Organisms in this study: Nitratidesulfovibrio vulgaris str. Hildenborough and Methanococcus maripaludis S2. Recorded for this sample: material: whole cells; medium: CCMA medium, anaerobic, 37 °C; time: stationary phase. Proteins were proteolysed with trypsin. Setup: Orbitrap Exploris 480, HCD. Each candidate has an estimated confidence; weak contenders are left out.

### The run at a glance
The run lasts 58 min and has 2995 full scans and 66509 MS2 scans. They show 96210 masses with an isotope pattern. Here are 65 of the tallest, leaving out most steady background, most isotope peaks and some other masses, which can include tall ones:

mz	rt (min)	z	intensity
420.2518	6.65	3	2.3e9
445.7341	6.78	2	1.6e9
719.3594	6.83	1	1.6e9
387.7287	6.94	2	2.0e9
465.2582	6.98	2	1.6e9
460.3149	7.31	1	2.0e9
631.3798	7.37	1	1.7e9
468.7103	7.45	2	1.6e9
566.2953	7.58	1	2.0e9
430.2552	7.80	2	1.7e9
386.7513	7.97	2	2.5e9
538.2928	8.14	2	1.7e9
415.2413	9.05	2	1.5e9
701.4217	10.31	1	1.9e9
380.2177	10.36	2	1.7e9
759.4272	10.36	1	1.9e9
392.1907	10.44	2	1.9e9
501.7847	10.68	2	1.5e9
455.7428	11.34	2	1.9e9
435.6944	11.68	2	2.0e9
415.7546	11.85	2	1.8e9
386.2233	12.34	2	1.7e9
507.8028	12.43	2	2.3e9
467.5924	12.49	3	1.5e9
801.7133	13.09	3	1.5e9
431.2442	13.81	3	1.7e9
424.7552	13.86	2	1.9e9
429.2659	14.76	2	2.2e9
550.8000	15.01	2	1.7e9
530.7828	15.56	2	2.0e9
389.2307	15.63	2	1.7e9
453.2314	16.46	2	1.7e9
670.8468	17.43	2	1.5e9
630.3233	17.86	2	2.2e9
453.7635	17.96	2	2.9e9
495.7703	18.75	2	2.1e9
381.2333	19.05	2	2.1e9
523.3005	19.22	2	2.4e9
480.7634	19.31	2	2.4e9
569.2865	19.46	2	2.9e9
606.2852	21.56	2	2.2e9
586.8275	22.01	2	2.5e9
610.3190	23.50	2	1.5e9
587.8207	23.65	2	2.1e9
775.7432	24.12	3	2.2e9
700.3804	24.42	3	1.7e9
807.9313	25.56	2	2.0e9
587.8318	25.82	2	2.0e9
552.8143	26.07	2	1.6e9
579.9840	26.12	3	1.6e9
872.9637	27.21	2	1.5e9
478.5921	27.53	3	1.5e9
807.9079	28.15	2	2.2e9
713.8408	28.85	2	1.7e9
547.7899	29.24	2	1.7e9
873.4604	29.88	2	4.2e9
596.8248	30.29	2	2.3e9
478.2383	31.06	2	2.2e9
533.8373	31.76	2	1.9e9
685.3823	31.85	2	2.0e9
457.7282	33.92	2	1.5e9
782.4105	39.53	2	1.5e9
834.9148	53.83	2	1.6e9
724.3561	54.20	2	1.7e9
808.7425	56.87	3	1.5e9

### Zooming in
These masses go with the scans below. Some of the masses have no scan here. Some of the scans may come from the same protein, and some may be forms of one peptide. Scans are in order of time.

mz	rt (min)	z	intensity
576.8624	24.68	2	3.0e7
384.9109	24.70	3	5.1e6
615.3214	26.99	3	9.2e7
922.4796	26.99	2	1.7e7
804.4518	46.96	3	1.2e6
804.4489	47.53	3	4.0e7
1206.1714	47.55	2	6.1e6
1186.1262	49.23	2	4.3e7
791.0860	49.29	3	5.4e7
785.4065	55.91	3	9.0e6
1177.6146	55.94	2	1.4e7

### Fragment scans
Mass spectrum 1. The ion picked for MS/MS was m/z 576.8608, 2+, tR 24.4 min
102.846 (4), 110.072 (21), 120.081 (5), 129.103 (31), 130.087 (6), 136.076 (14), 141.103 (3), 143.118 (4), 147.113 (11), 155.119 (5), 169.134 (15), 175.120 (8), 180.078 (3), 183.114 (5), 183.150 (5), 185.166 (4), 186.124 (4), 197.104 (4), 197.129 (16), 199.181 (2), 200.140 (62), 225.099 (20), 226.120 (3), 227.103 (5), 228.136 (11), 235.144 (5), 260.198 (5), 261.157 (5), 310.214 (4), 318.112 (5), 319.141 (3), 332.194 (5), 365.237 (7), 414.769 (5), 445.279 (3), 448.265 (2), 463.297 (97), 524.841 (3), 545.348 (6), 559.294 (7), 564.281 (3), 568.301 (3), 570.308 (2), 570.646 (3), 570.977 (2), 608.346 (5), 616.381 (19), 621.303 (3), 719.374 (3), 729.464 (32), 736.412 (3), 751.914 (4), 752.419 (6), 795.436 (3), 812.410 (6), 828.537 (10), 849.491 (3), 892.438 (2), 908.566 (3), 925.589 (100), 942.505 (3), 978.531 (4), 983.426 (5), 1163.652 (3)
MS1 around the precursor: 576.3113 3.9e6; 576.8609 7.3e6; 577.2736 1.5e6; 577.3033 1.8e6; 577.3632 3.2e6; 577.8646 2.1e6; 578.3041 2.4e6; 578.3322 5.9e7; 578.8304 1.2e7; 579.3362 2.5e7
Candidates:
* NIPVIAKLER (99%)
Explained peaks:
175.120: y1
545.348: y4
616.381: y5
729.464: y6
365.237: y6^2
828.537: y7
414.769: y7^2
925.589: y8
463.297: y8^2
228.136: b2
908.566: y8-NH3
200.140: a2
169.134: int(PV-CO)
197.129: int(PV)
310.214: int(IPV)
Probable second peptide in the scan: HSPEIGKELQYLANK [z=3] - y1 147.113, b2 225.099, y2 261.157, y3 332.194, y4 445.279, b5 564.281, y5 608.346, b6 621.303, y7 849.491, y8 978.531, y10 1163.652

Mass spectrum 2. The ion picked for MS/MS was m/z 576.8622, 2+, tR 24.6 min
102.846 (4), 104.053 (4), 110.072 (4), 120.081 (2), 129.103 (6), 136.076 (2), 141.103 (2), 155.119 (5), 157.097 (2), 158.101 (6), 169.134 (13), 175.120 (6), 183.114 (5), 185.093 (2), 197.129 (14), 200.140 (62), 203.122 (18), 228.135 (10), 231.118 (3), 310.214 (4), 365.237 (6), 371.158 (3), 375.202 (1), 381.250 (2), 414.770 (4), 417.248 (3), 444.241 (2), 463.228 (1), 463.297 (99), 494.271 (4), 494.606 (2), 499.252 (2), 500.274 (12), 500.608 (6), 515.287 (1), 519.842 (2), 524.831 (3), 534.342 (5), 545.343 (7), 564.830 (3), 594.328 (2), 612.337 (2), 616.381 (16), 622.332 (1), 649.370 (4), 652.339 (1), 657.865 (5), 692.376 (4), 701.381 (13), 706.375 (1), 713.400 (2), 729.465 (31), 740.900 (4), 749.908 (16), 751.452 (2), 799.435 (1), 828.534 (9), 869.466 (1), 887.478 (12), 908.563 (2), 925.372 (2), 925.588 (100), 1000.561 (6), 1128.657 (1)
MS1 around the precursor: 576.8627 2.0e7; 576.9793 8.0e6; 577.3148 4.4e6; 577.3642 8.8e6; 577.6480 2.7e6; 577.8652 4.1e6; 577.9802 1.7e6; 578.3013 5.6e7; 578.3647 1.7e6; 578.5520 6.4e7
The same precursor as scan 1 and at about the same time. The peaks in common include that scan's y4, y5, y6, y6^2, y7, y7^2, y8 and y8^2.
Candidates:
* NIPVIAKLER (99%)
Explained peaks:
175.120: y1
417.248: y3
545.343: y4
616.381: y5
729.465: y6
365.237: y6^2
828.534: y7
414.770: y7^2
925.588: y8
463.297: y8^2
519.842: y9^2
228.135: b2
908.563: y8-NH3
200.140: a2
169.134: int(PV-CO)
197.129: int(PV)
310.214: int(IPV)
381.250: int(PVIA)
Probable second peptide in the scan: MVPSADKLHTDVFLR [z=3] - b2 231.118, y4 534.342, y5 649.370, y7 887.478, y8 1000.561, y9 1128.657

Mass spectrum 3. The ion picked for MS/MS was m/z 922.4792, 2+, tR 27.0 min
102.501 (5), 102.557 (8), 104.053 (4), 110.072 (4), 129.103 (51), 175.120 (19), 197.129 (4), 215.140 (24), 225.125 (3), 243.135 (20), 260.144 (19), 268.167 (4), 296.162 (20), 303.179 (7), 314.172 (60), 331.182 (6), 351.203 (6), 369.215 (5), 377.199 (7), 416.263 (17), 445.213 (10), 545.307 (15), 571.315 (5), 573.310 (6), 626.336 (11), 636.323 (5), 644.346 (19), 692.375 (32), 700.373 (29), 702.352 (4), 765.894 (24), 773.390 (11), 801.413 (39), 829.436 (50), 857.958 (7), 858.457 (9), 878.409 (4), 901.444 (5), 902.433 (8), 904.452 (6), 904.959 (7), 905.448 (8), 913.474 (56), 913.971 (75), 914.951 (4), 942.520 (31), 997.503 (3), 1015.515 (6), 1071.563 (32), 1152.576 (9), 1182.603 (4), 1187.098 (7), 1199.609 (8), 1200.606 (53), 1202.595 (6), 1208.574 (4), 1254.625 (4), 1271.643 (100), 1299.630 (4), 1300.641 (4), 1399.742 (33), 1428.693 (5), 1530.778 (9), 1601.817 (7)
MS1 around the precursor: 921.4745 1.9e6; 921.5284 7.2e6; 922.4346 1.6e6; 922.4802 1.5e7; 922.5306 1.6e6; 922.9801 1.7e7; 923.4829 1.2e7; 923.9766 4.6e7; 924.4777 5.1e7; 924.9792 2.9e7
Candidates:
* EIAMKAEELHFELQR (99%)
Explained peaks:
175.120: y1
303.179: y2
416.263: y3
545.307: y4
692.375: y5
829.436: y6
942.520: y7
1071.563: y8
1200.606: y9
1271.643: y10
636.323: y10^2
1399.742: y11
700.373: y11^2
1530.778: y12
765.894: y12^2
1601.817: y13
801.413: y13^2
857.958: y14^2
243.135: b2
314.172: b3
445.213: b4
573.310: b5
644.346: b6
773.390: b7
902.433: b8
1015.515: b9
1152.576: b10
1428.693: b12
1182.603: y9-H2O
1254.625: y10-NH3
225.125: b2-H2O
296.162: b3-H2O
626.336: b6-H2O
997.503: b9-H2O
215.140: a2
913.474: prec-H2O^2
913.971: prec-NH3^2
260.144: int(MK)
331.182: int(AMK)
104.053: imm. M
110.072: imm. H
858.457: y14^2 isotope

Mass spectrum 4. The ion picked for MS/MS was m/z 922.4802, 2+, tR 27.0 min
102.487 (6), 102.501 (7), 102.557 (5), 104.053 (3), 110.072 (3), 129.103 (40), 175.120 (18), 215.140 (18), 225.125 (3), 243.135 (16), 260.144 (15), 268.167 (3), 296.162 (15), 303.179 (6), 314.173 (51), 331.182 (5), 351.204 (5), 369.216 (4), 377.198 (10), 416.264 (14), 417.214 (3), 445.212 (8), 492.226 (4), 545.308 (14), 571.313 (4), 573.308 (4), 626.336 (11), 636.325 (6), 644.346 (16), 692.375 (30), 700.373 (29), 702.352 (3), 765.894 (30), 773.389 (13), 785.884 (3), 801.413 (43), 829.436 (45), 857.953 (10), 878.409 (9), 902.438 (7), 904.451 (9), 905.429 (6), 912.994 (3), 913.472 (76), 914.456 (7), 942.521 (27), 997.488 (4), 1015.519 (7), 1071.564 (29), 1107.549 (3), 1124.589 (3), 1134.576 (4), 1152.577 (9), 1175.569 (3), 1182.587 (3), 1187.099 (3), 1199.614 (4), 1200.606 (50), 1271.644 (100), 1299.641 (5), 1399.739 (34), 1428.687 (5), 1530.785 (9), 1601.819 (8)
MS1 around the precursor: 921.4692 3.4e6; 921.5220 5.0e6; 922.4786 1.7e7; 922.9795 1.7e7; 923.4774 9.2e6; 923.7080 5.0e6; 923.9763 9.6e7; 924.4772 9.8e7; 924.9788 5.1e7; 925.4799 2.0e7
Same precursor as scan 3 and at about the same time. The peaks in common include that scan's y10^2, y11, y11^2, y12, y12^2, y13, y13^2 and y14^2.
Candidates:
* EIAMKAEELHFELQR (99%)
Explained peaks:
175.120: y1
303.179: y2
416.264: y3
545.308: y4
692.375: y5
829.436: y6
942.521: y7
1071.564: y8
1200.606: y9
1271.644: y10
636.325: y10^2
1399.739: y11
700.373: y11^2
1530.785: y12
765.894: y12^2
1601.819: y13
801.413: y13^2
857.953: y14^2
243.135: b2
314.173: b3
445.212: b4
573.308: b5
644.346: b6
773.389: b7
902.438: b8
1015.519: b9
1152.577: b10
1299.641: b11
1428.687: b12
1182.587: y9-H2O
225.125: b2-H2O
296.162: b3-H2O
626.336: b6-H2O
1134.576: b10-H2O
215.140: a2
1124.589: a10
913.472: prec-H2O^2
260.144: int(MK)
331.182: int(AMK)
104.053: imm. M
110.072: imm. H

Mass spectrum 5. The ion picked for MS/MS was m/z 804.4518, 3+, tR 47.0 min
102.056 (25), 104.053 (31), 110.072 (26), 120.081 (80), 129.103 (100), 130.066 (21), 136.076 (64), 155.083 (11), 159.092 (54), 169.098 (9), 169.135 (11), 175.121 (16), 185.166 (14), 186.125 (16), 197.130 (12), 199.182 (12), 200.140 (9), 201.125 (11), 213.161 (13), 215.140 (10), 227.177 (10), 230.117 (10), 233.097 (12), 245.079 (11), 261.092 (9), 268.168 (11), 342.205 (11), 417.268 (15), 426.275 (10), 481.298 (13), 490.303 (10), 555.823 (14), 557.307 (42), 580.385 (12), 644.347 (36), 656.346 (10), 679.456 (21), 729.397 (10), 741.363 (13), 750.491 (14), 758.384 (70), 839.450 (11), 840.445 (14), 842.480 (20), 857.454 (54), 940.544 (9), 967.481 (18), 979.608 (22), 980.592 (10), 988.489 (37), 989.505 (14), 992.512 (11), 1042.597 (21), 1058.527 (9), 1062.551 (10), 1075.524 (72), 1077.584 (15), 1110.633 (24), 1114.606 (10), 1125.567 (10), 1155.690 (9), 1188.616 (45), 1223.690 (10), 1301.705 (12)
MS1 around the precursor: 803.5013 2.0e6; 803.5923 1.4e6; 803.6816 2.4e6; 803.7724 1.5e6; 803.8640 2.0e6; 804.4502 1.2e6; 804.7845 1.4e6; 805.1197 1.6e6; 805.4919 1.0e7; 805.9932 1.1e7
Candidates:
* AAKPVIVATQMLLSMVNSPSPTR (99%)
Explained peaks:
175.121: y1
557.307: y5
644.347: y6
758.384: y7
857.454: y8
988.489: y9
1075.524: y10
1188.616: y11
1301.705: y12
580.385: b6
679.456: b7
750.491: b8
426.275: b9^2
979.608: b10
490.303: b10^2
1110.633: b11
555.823: b11^2
741.363: y7-NH3
839.450: y8-H2O
417.268: b9-H2O^2
481.298: b10-H2O^2
169.135: int(PV-CO)
185.166: int(VI-CO)
197.130: int(PV)
199.182: int(LL-CO)
200.140: int(AK)
201.125: int(LS)
213.161: int(VI)
227.177: int(LL)
230.117: int(TQ)
104.053: imm. M

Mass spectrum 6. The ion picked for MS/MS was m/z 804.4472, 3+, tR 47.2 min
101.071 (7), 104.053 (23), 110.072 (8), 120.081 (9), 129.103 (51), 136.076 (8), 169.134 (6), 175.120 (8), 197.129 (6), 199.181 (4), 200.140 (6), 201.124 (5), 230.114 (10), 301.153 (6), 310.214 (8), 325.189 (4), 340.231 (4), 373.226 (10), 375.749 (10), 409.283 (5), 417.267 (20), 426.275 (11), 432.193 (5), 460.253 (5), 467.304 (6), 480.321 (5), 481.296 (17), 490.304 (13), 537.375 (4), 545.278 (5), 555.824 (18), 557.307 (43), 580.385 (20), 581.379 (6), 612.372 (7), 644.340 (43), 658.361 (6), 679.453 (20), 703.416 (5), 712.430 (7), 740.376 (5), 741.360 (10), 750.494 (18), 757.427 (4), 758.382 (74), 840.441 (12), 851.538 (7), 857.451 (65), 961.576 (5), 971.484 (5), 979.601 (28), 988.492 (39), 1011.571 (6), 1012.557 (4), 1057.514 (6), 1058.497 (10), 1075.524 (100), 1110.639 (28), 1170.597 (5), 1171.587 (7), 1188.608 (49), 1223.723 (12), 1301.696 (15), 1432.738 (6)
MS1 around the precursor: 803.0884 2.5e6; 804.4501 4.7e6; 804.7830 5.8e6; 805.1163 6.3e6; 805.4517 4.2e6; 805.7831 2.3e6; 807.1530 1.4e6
Same precursor as scan 5 and at about the same time. Recurring here: that scan's y5, y6, y7, y8, y9, y10, y11 and y12.
Candidates:
* AAKPVIVATQMLLSMVNSPSPTR (99%)
Explained peaks:
175.120: y1
373.226: y3
460.253: y4
557.307: y5
644.340: y6
758.382: y7
857.451: y8
988.492: y9
1075.524: y10
1188.608: y11
1301.696: y12
1432.738: y13
467.304: b5
580.385: b6
679.453: b7
340.231: b7^2
750.494: b8
375.749: b8^2
851.538: b9
426.275: b9^2
979.601: b10
490.304: b10^2
1110.639: b11
555.824: b11^2
1223.723: b12
612.372: b12^2
712.430: b14^2
740.376: y7-H2O
741.360: y7-NH3
1057.514: y10-H2O
1058.497: y10-NH3
1170.597: y11-H2O
1171.587: y11-NH3
417.267: b9-H2O^2
481.296: b10-H2O^2
703.416: b14-H2O^2
169.134: int(PV-CO)
197.129: int(PV)
200.140: int(AK)
201.124: int(LS)
230.114: int(TQ)
301.153: int(ATQ)
310.214: int(PVI)
409.283: int(PVIV)
432.193: int(ATQM)
480.321: int(PVIVA)
101.071: imm. Q
104.053: imm. M

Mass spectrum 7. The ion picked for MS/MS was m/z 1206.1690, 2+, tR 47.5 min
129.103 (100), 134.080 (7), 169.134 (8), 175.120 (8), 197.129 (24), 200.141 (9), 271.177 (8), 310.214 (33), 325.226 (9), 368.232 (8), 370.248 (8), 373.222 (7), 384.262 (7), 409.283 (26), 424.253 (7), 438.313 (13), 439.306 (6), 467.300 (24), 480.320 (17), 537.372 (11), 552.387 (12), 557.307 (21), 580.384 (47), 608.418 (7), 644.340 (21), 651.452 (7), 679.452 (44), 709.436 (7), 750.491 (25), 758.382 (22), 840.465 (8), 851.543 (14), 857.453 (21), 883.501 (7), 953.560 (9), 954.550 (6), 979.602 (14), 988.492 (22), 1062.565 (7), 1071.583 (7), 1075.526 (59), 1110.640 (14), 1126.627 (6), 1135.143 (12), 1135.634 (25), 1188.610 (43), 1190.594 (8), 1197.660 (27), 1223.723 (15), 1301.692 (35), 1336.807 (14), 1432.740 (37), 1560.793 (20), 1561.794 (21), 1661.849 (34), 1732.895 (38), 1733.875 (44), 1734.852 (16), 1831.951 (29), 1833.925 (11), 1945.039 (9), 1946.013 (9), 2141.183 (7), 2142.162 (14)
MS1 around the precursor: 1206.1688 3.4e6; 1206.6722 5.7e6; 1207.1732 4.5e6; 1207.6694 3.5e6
The same neutral mass as scan 6, at another charge and at about the same time. Recurring here: scan 6's y6, y7, y8, y9, y10, y11, y12 and y13.
Candidates:
* AAKPVIVATQMLLSMVNSPSPTR (99%)
Explained peaks:
175.120: y1
373.222: y3
557.307: y5
644.340: y6
758.382: y7
857.453: y8
988.492: y9
1075.526: y10
1188.610: y11
1301.692: y12
1432.740: y13
1560.793: y14
1661.849: y15
1732.895: y16
1831.951: y17
1945.039: y18
1135.143: y21^2
271.177: b3
368.232: b4
467.300: b5
580.384: b6
679.452: b7
750.491: b8
851.543: b9
979.602: b10
1110.640: b11
1223.723: b12
1336.807: b13
1062.565: y20-NH3^2
1126.627: y21-NH3^2
439.306: a5
552.387: a6
1197.660: prec-NH3^2
169.134: int(PV-CO)
197.129: int(PV)
200.141: int(AK)
310.214: int(PVI)
325.226: int(KPV)
409.283: int(PVIV)
438.313: int(KPVI)
480.320: int(PVIVA)
1561.794: y14 isotope

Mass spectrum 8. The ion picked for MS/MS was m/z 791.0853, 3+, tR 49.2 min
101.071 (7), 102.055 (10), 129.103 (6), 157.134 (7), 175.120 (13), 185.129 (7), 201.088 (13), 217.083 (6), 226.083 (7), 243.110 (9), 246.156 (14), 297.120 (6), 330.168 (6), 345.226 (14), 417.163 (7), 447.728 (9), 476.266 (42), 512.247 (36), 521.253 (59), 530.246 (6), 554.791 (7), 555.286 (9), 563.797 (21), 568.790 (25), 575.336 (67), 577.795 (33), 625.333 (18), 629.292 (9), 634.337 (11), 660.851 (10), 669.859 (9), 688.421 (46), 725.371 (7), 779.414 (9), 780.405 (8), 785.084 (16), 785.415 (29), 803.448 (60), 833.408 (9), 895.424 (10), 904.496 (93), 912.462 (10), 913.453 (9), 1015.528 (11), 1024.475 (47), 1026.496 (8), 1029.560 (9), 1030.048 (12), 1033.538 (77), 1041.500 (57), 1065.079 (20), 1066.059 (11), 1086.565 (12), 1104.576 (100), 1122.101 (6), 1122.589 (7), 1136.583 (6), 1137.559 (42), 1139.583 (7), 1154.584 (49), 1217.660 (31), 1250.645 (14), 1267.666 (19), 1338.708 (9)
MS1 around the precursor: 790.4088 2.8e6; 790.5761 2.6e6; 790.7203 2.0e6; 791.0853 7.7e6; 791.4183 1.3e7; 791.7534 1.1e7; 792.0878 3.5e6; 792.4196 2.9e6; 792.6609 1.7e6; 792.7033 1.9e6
Candidates:
* QNAVDRLDEILAETDIVMVAR (99%)
Explained peaks:
175.120: y1
246.156: y2
345.226: y3
476.266: y4
575.336: y5
688.421: y6
803.448: y7
904.496: y8
1033.538: y9
1104.576: y10
1217.660: y11
1029.560: y18^2
1065.079: y19^2
1122.101: y20^2
243.110: b2
912.462: b8
1041.500: b9
521.253: b9^2
1154.584: b10
577.795: b10^2
1267.666: b11
634.337: b11^2
1338.708: b12
669.859: b12^2
1015.528: y9-H2O
1086.565: y10-H2O
226.083: b2-NH3
297.120: b3-NH3
779.414: b7-H2O
780.405: b7-NH3
895.424: b8-NH3
447.728: b8-H2O^2
1024.475: b9-NH3
512.247: b9-H2O^2
1136.583: b10-H2O
1137.559: b10-NH3
568.790: b10-H2O^2
1250.645: b11-NH3
625.333: b11-H2O^2
660.851: b12-H2O^2
725.371: b13-H2O^2
833.408: b15-H2O^2
101.071: a1
785.084: prec-H2O^3
785.415: prec-NH3^3
157.134: int(LA-CO)
185.129: int(LA)
201.088: int(AE)
217.083: int(TD)
330.168: int(TDI)
417.163: int(AETD)
102.055: imm. E

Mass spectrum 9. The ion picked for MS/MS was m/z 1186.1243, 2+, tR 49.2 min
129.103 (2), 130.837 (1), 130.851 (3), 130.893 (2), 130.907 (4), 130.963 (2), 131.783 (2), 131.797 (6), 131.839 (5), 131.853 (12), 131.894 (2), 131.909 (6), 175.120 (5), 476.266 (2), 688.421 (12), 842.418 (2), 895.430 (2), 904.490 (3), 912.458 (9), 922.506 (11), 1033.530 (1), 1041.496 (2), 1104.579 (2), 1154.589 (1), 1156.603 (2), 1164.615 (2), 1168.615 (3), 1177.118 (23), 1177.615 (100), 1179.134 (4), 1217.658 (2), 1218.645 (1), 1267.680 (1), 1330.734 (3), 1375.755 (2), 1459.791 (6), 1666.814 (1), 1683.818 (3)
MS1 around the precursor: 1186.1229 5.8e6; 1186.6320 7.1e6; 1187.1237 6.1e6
Same neutral mass as scan 8, in a different charge state and at about the same time. Recurring here: scan 8's b11, y1, y4, y6, y8, y9, y10 and y11.
Candidates:
* QNAVDRLDEILAETDIVMVAR (99%)
Explained peaks:
175.120: y1
476.266: y4
688.421: y6
904.490: y8
1033.530: y9
1104.579: y10
1217.658: y11
1330.734: y12
1459.791: y13
922.506: y16^2
912.458: b8
1041.496: b9
1154.589: b10
1267.680: b11
1683.818: b15
842.418: b15^2
895.430: b8-NH3
1666.814: b15-NH3
1177.118: prec-H2O^2
1177.615: prec-NH3^2

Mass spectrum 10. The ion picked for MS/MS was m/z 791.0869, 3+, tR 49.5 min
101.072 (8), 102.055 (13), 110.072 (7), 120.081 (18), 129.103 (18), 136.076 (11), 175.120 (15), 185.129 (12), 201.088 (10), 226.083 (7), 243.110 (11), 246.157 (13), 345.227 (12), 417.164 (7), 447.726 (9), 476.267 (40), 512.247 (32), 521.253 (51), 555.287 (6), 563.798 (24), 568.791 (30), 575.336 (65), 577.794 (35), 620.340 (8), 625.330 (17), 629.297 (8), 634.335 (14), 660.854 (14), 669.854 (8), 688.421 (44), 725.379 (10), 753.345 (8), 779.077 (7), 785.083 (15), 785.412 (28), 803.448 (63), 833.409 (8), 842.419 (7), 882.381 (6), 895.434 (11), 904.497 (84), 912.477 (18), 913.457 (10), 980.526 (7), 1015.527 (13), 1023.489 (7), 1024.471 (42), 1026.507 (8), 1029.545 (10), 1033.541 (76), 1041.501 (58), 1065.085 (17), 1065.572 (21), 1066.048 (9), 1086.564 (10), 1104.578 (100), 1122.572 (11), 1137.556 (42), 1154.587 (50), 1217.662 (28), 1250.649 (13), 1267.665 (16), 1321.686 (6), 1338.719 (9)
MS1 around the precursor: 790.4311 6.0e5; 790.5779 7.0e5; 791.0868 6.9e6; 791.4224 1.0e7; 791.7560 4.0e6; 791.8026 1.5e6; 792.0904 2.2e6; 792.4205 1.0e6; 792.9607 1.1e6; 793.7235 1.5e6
The same precursor as scan 8 and at about the same time. Shared peaks include that scan's y5, y6, y7, y8, y9, y10, y11 and y18^2.
Candidates:
* QNAVDRLDEILAETDIVMVAR (99%)
Explained peaks:
175.120: y1
246.157: y2
345.227: y3
476.267: y4
575.336: y5
688.421: y6
803.448: y7
904.497: y8
1033.541: y9
1104.578: y10
1217.662: y11
1029.545: y18^2
243.110: b2
1041.501: b9
521.253: b9^2
1154.587: b10
577.794: b10^2
1267.665: b11
634.335: b11^2
1338.719: b12
669.854: b12^2
842.419: b15^2
1015.527: y9-H2O
1086.564: y10-H2O
226.083: b2-NH3
895.434: b8-NH3
447.726: b8-H2O^2
1023.489: b9-H2O
1024.471: b9-NH3
512.247: b9-H2O^2
1137.556: b10-NH3
568.791: b10-H2O^2
1250.649: b11-NH3
625.330: b11-H2O^2
1321.686: b12-NH3
660.854: b12-H2O^2
725.379: b13-H2O^2
833.409: b15-H2O^2
101.072: a1
785.083: prec-H2O^3
785.412: prec-NH3^3
185.129: int(LA)
201.088: int(AE)
417.164: int(AETD)
102.055: imm. E

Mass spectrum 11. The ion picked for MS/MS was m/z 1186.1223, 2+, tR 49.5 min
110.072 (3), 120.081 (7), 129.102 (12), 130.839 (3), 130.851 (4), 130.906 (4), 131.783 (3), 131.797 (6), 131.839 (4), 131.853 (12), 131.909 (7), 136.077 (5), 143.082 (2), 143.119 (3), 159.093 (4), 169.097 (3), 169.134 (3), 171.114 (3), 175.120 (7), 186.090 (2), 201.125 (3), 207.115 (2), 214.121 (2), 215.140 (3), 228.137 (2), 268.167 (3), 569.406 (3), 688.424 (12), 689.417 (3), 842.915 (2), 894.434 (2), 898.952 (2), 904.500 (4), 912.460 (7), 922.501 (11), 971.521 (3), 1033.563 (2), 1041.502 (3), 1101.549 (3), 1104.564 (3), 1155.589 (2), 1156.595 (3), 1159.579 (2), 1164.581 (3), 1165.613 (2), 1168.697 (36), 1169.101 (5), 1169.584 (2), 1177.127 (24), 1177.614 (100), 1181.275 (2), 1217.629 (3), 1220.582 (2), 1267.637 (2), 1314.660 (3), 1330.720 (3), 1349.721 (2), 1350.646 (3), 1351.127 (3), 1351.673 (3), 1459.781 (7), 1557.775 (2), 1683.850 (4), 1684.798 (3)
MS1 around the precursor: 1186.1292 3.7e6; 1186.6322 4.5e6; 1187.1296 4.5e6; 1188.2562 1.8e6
Same precursor as scan 9 and at about the same time. The peaks in common include scan 9's b15, y1, y6, y8, y10, y12, y13 and y16^2.
Candidates:
* QNAVDRLDEILAETDIVMVAR (90%)
Explained peaks:
175.120: y1
688.424: y6
904.500: y8
1104.564: y10
1330.720: y12
1459.781: y13
922.501: y16^2
912.460: b8
1041.502: b9
1683.850: b15
898.952: b16^2
1557.775: y14-NH3
894.434: b8-H2O
1177.127: prec-H2O^2
1177.614: prec-NH3^2
143.119: int(AV-CO)
171.114: int(AV)
186.090: int(NA)

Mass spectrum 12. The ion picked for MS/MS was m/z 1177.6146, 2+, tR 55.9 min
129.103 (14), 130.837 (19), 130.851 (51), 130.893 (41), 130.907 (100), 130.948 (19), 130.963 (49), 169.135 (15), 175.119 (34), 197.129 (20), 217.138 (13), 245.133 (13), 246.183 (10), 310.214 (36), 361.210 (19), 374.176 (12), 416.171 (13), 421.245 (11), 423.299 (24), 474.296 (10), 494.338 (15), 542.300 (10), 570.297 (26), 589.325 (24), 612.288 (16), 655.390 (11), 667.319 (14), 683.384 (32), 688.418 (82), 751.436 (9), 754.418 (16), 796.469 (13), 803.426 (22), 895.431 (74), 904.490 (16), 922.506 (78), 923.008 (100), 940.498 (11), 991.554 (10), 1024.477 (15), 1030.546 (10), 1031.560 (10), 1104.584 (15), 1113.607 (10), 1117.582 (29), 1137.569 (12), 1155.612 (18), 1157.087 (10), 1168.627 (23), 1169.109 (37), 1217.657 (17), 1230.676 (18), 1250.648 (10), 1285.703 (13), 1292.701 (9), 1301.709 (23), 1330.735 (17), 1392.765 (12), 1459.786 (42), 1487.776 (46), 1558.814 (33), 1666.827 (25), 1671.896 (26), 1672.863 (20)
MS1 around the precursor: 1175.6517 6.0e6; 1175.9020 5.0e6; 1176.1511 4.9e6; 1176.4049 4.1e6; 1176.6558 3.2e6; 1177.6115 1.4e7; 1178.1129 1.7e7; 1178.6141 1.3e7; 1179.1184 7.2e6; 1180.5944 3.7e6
Relative to scan 11, the neutral mass is about 17.02 Da lighter. The peaks in common include scan 11's y1, y6, y8, y10, y12, y13 and y16^2. Shifted by that mass: that scan's b8 to 895.431, b9 to 1024.477, b15 to 1666.827.
Candidates:
* (-17.03)-QNAVDRLDEILAETDIVMVAR (90%)
Explained peaks:
175.119: y1
688.418: y6
904.490: y8
1104.584: y10
1217.657: y11
1330.735: y12
1459.786: y13
922.506: y16^2
667.319: b6
895.431: b8
1024.477: b9
1137.569: b10
1250.648: b11
1666.827: b15
1168.627: prec-H2O^2
1169.109: prec-NH3^2
923.008: y16^2 isotope

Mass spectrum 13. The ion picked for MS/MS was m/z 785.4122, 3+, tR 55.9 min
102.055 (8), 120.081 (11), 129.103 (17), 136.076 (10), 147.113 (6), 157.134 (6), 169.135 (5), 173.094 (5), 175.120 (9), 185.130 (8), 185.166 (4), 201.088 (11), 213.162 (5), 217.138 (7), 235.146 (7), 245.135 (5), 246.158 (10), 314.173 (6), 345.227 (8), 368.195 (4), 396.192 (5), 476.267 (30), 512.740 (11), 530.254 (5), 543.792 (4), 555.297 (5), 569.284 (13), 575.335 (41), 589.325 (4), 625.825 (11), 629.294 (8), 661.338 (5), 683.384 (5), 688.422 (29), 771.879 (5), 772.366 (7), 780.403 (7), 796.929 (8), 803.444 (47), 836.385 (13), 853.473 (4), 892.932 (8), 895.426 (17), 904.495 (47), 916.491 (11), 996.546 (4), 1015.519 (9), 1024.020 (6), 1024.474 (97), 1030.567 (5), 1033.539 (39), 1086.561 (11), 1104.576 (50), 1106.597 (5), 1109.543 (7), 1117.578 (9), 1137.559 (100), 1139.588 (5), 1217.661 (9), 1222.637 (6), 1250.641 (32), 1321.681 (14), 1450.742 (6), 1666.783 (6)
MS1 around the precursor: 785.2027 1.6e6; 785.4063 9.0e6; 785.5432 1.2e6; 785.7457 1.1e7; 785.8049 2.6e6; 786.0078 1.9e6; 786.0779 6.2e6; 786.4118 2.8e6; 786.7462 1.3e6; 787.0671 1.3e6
The same neutral mass as scan 12, in a different charge state and at about the same time. Shared peaks include scan 12's b9, b10, b11, y1, y6, y8, y10 and y11.
Candidates:
* (-17.03)-QNAVDRLDEILAETDIVMVAR (99%)
Explained peaks:
175.120: y1
246.158: y2
345.227: y3
476.267: y4
575.335: y5
688.422: y6
803.444: y7
904.495: y8
1033.539: y9
1104.576: y10
1217.661: y11
396.192: b4
780.403: b7
895.426: b8
1024.474: b9
512.740: b9^2
1137.559: b10
569.284: b10^2
1250.641: b11
625.825: b11^2
1321.681: b12
661.338: b12^2
1015.519: y9-H2O
1086.561: y10-H2O
543.792: y10-H2O^2
368.195: a4
157.134: int(LA-CO)
173.094: int(AE-CO)
185.130: int(LA)
185.166: int(IV-CO)
201.088: int(AE)
213.162: int(IV)
314.173: int(LAE)
102.055: imm. E

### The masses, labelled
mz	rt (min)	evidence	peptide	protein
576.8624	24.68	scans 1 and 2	NIPVIAKLER	pyk
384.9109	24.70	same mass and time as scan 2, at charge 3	NIPVIAKLER	pyk
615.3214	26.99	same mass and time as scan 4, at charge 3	EIAMKAEELHFELQR	pyk
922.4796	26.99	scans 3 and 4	EIAMKAEELHFELQR	pyk
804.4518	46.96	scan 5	AAKPVIVATQMLLSMVNSPSPTR	pyk
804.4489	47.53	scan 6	AAKPVIVATQMLLSMVNSPSPTR	pyk
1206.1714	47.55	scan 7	AAKPVIVATQMLLSMVNSPSPTR	pyk
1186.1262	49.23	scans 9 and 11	QNAVDRLDEILAETDIVMVAR	pyk
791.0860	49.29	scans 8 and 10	QNAVDRLDEILAETDIVMVAR	pyk
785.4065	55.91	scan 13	(-17.03)-QNAVDRLDEILAETDIVMVAR	pyk
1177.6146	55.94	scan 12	(-17.03)-QNAVDRLDEILAETDIVMVAR	pyk

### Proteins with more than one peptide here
- Scans 1, 2, 3, 4, 5, 6, 7, 8, 9, 10, 11, 12 and 13: 4 peptides of Pyruvate kinase (pyk, Q728T8, Nitratidesulfovibrio vulgaris). These scans cover residues 212-242, 268-290 and 328-342 of its 469 residues.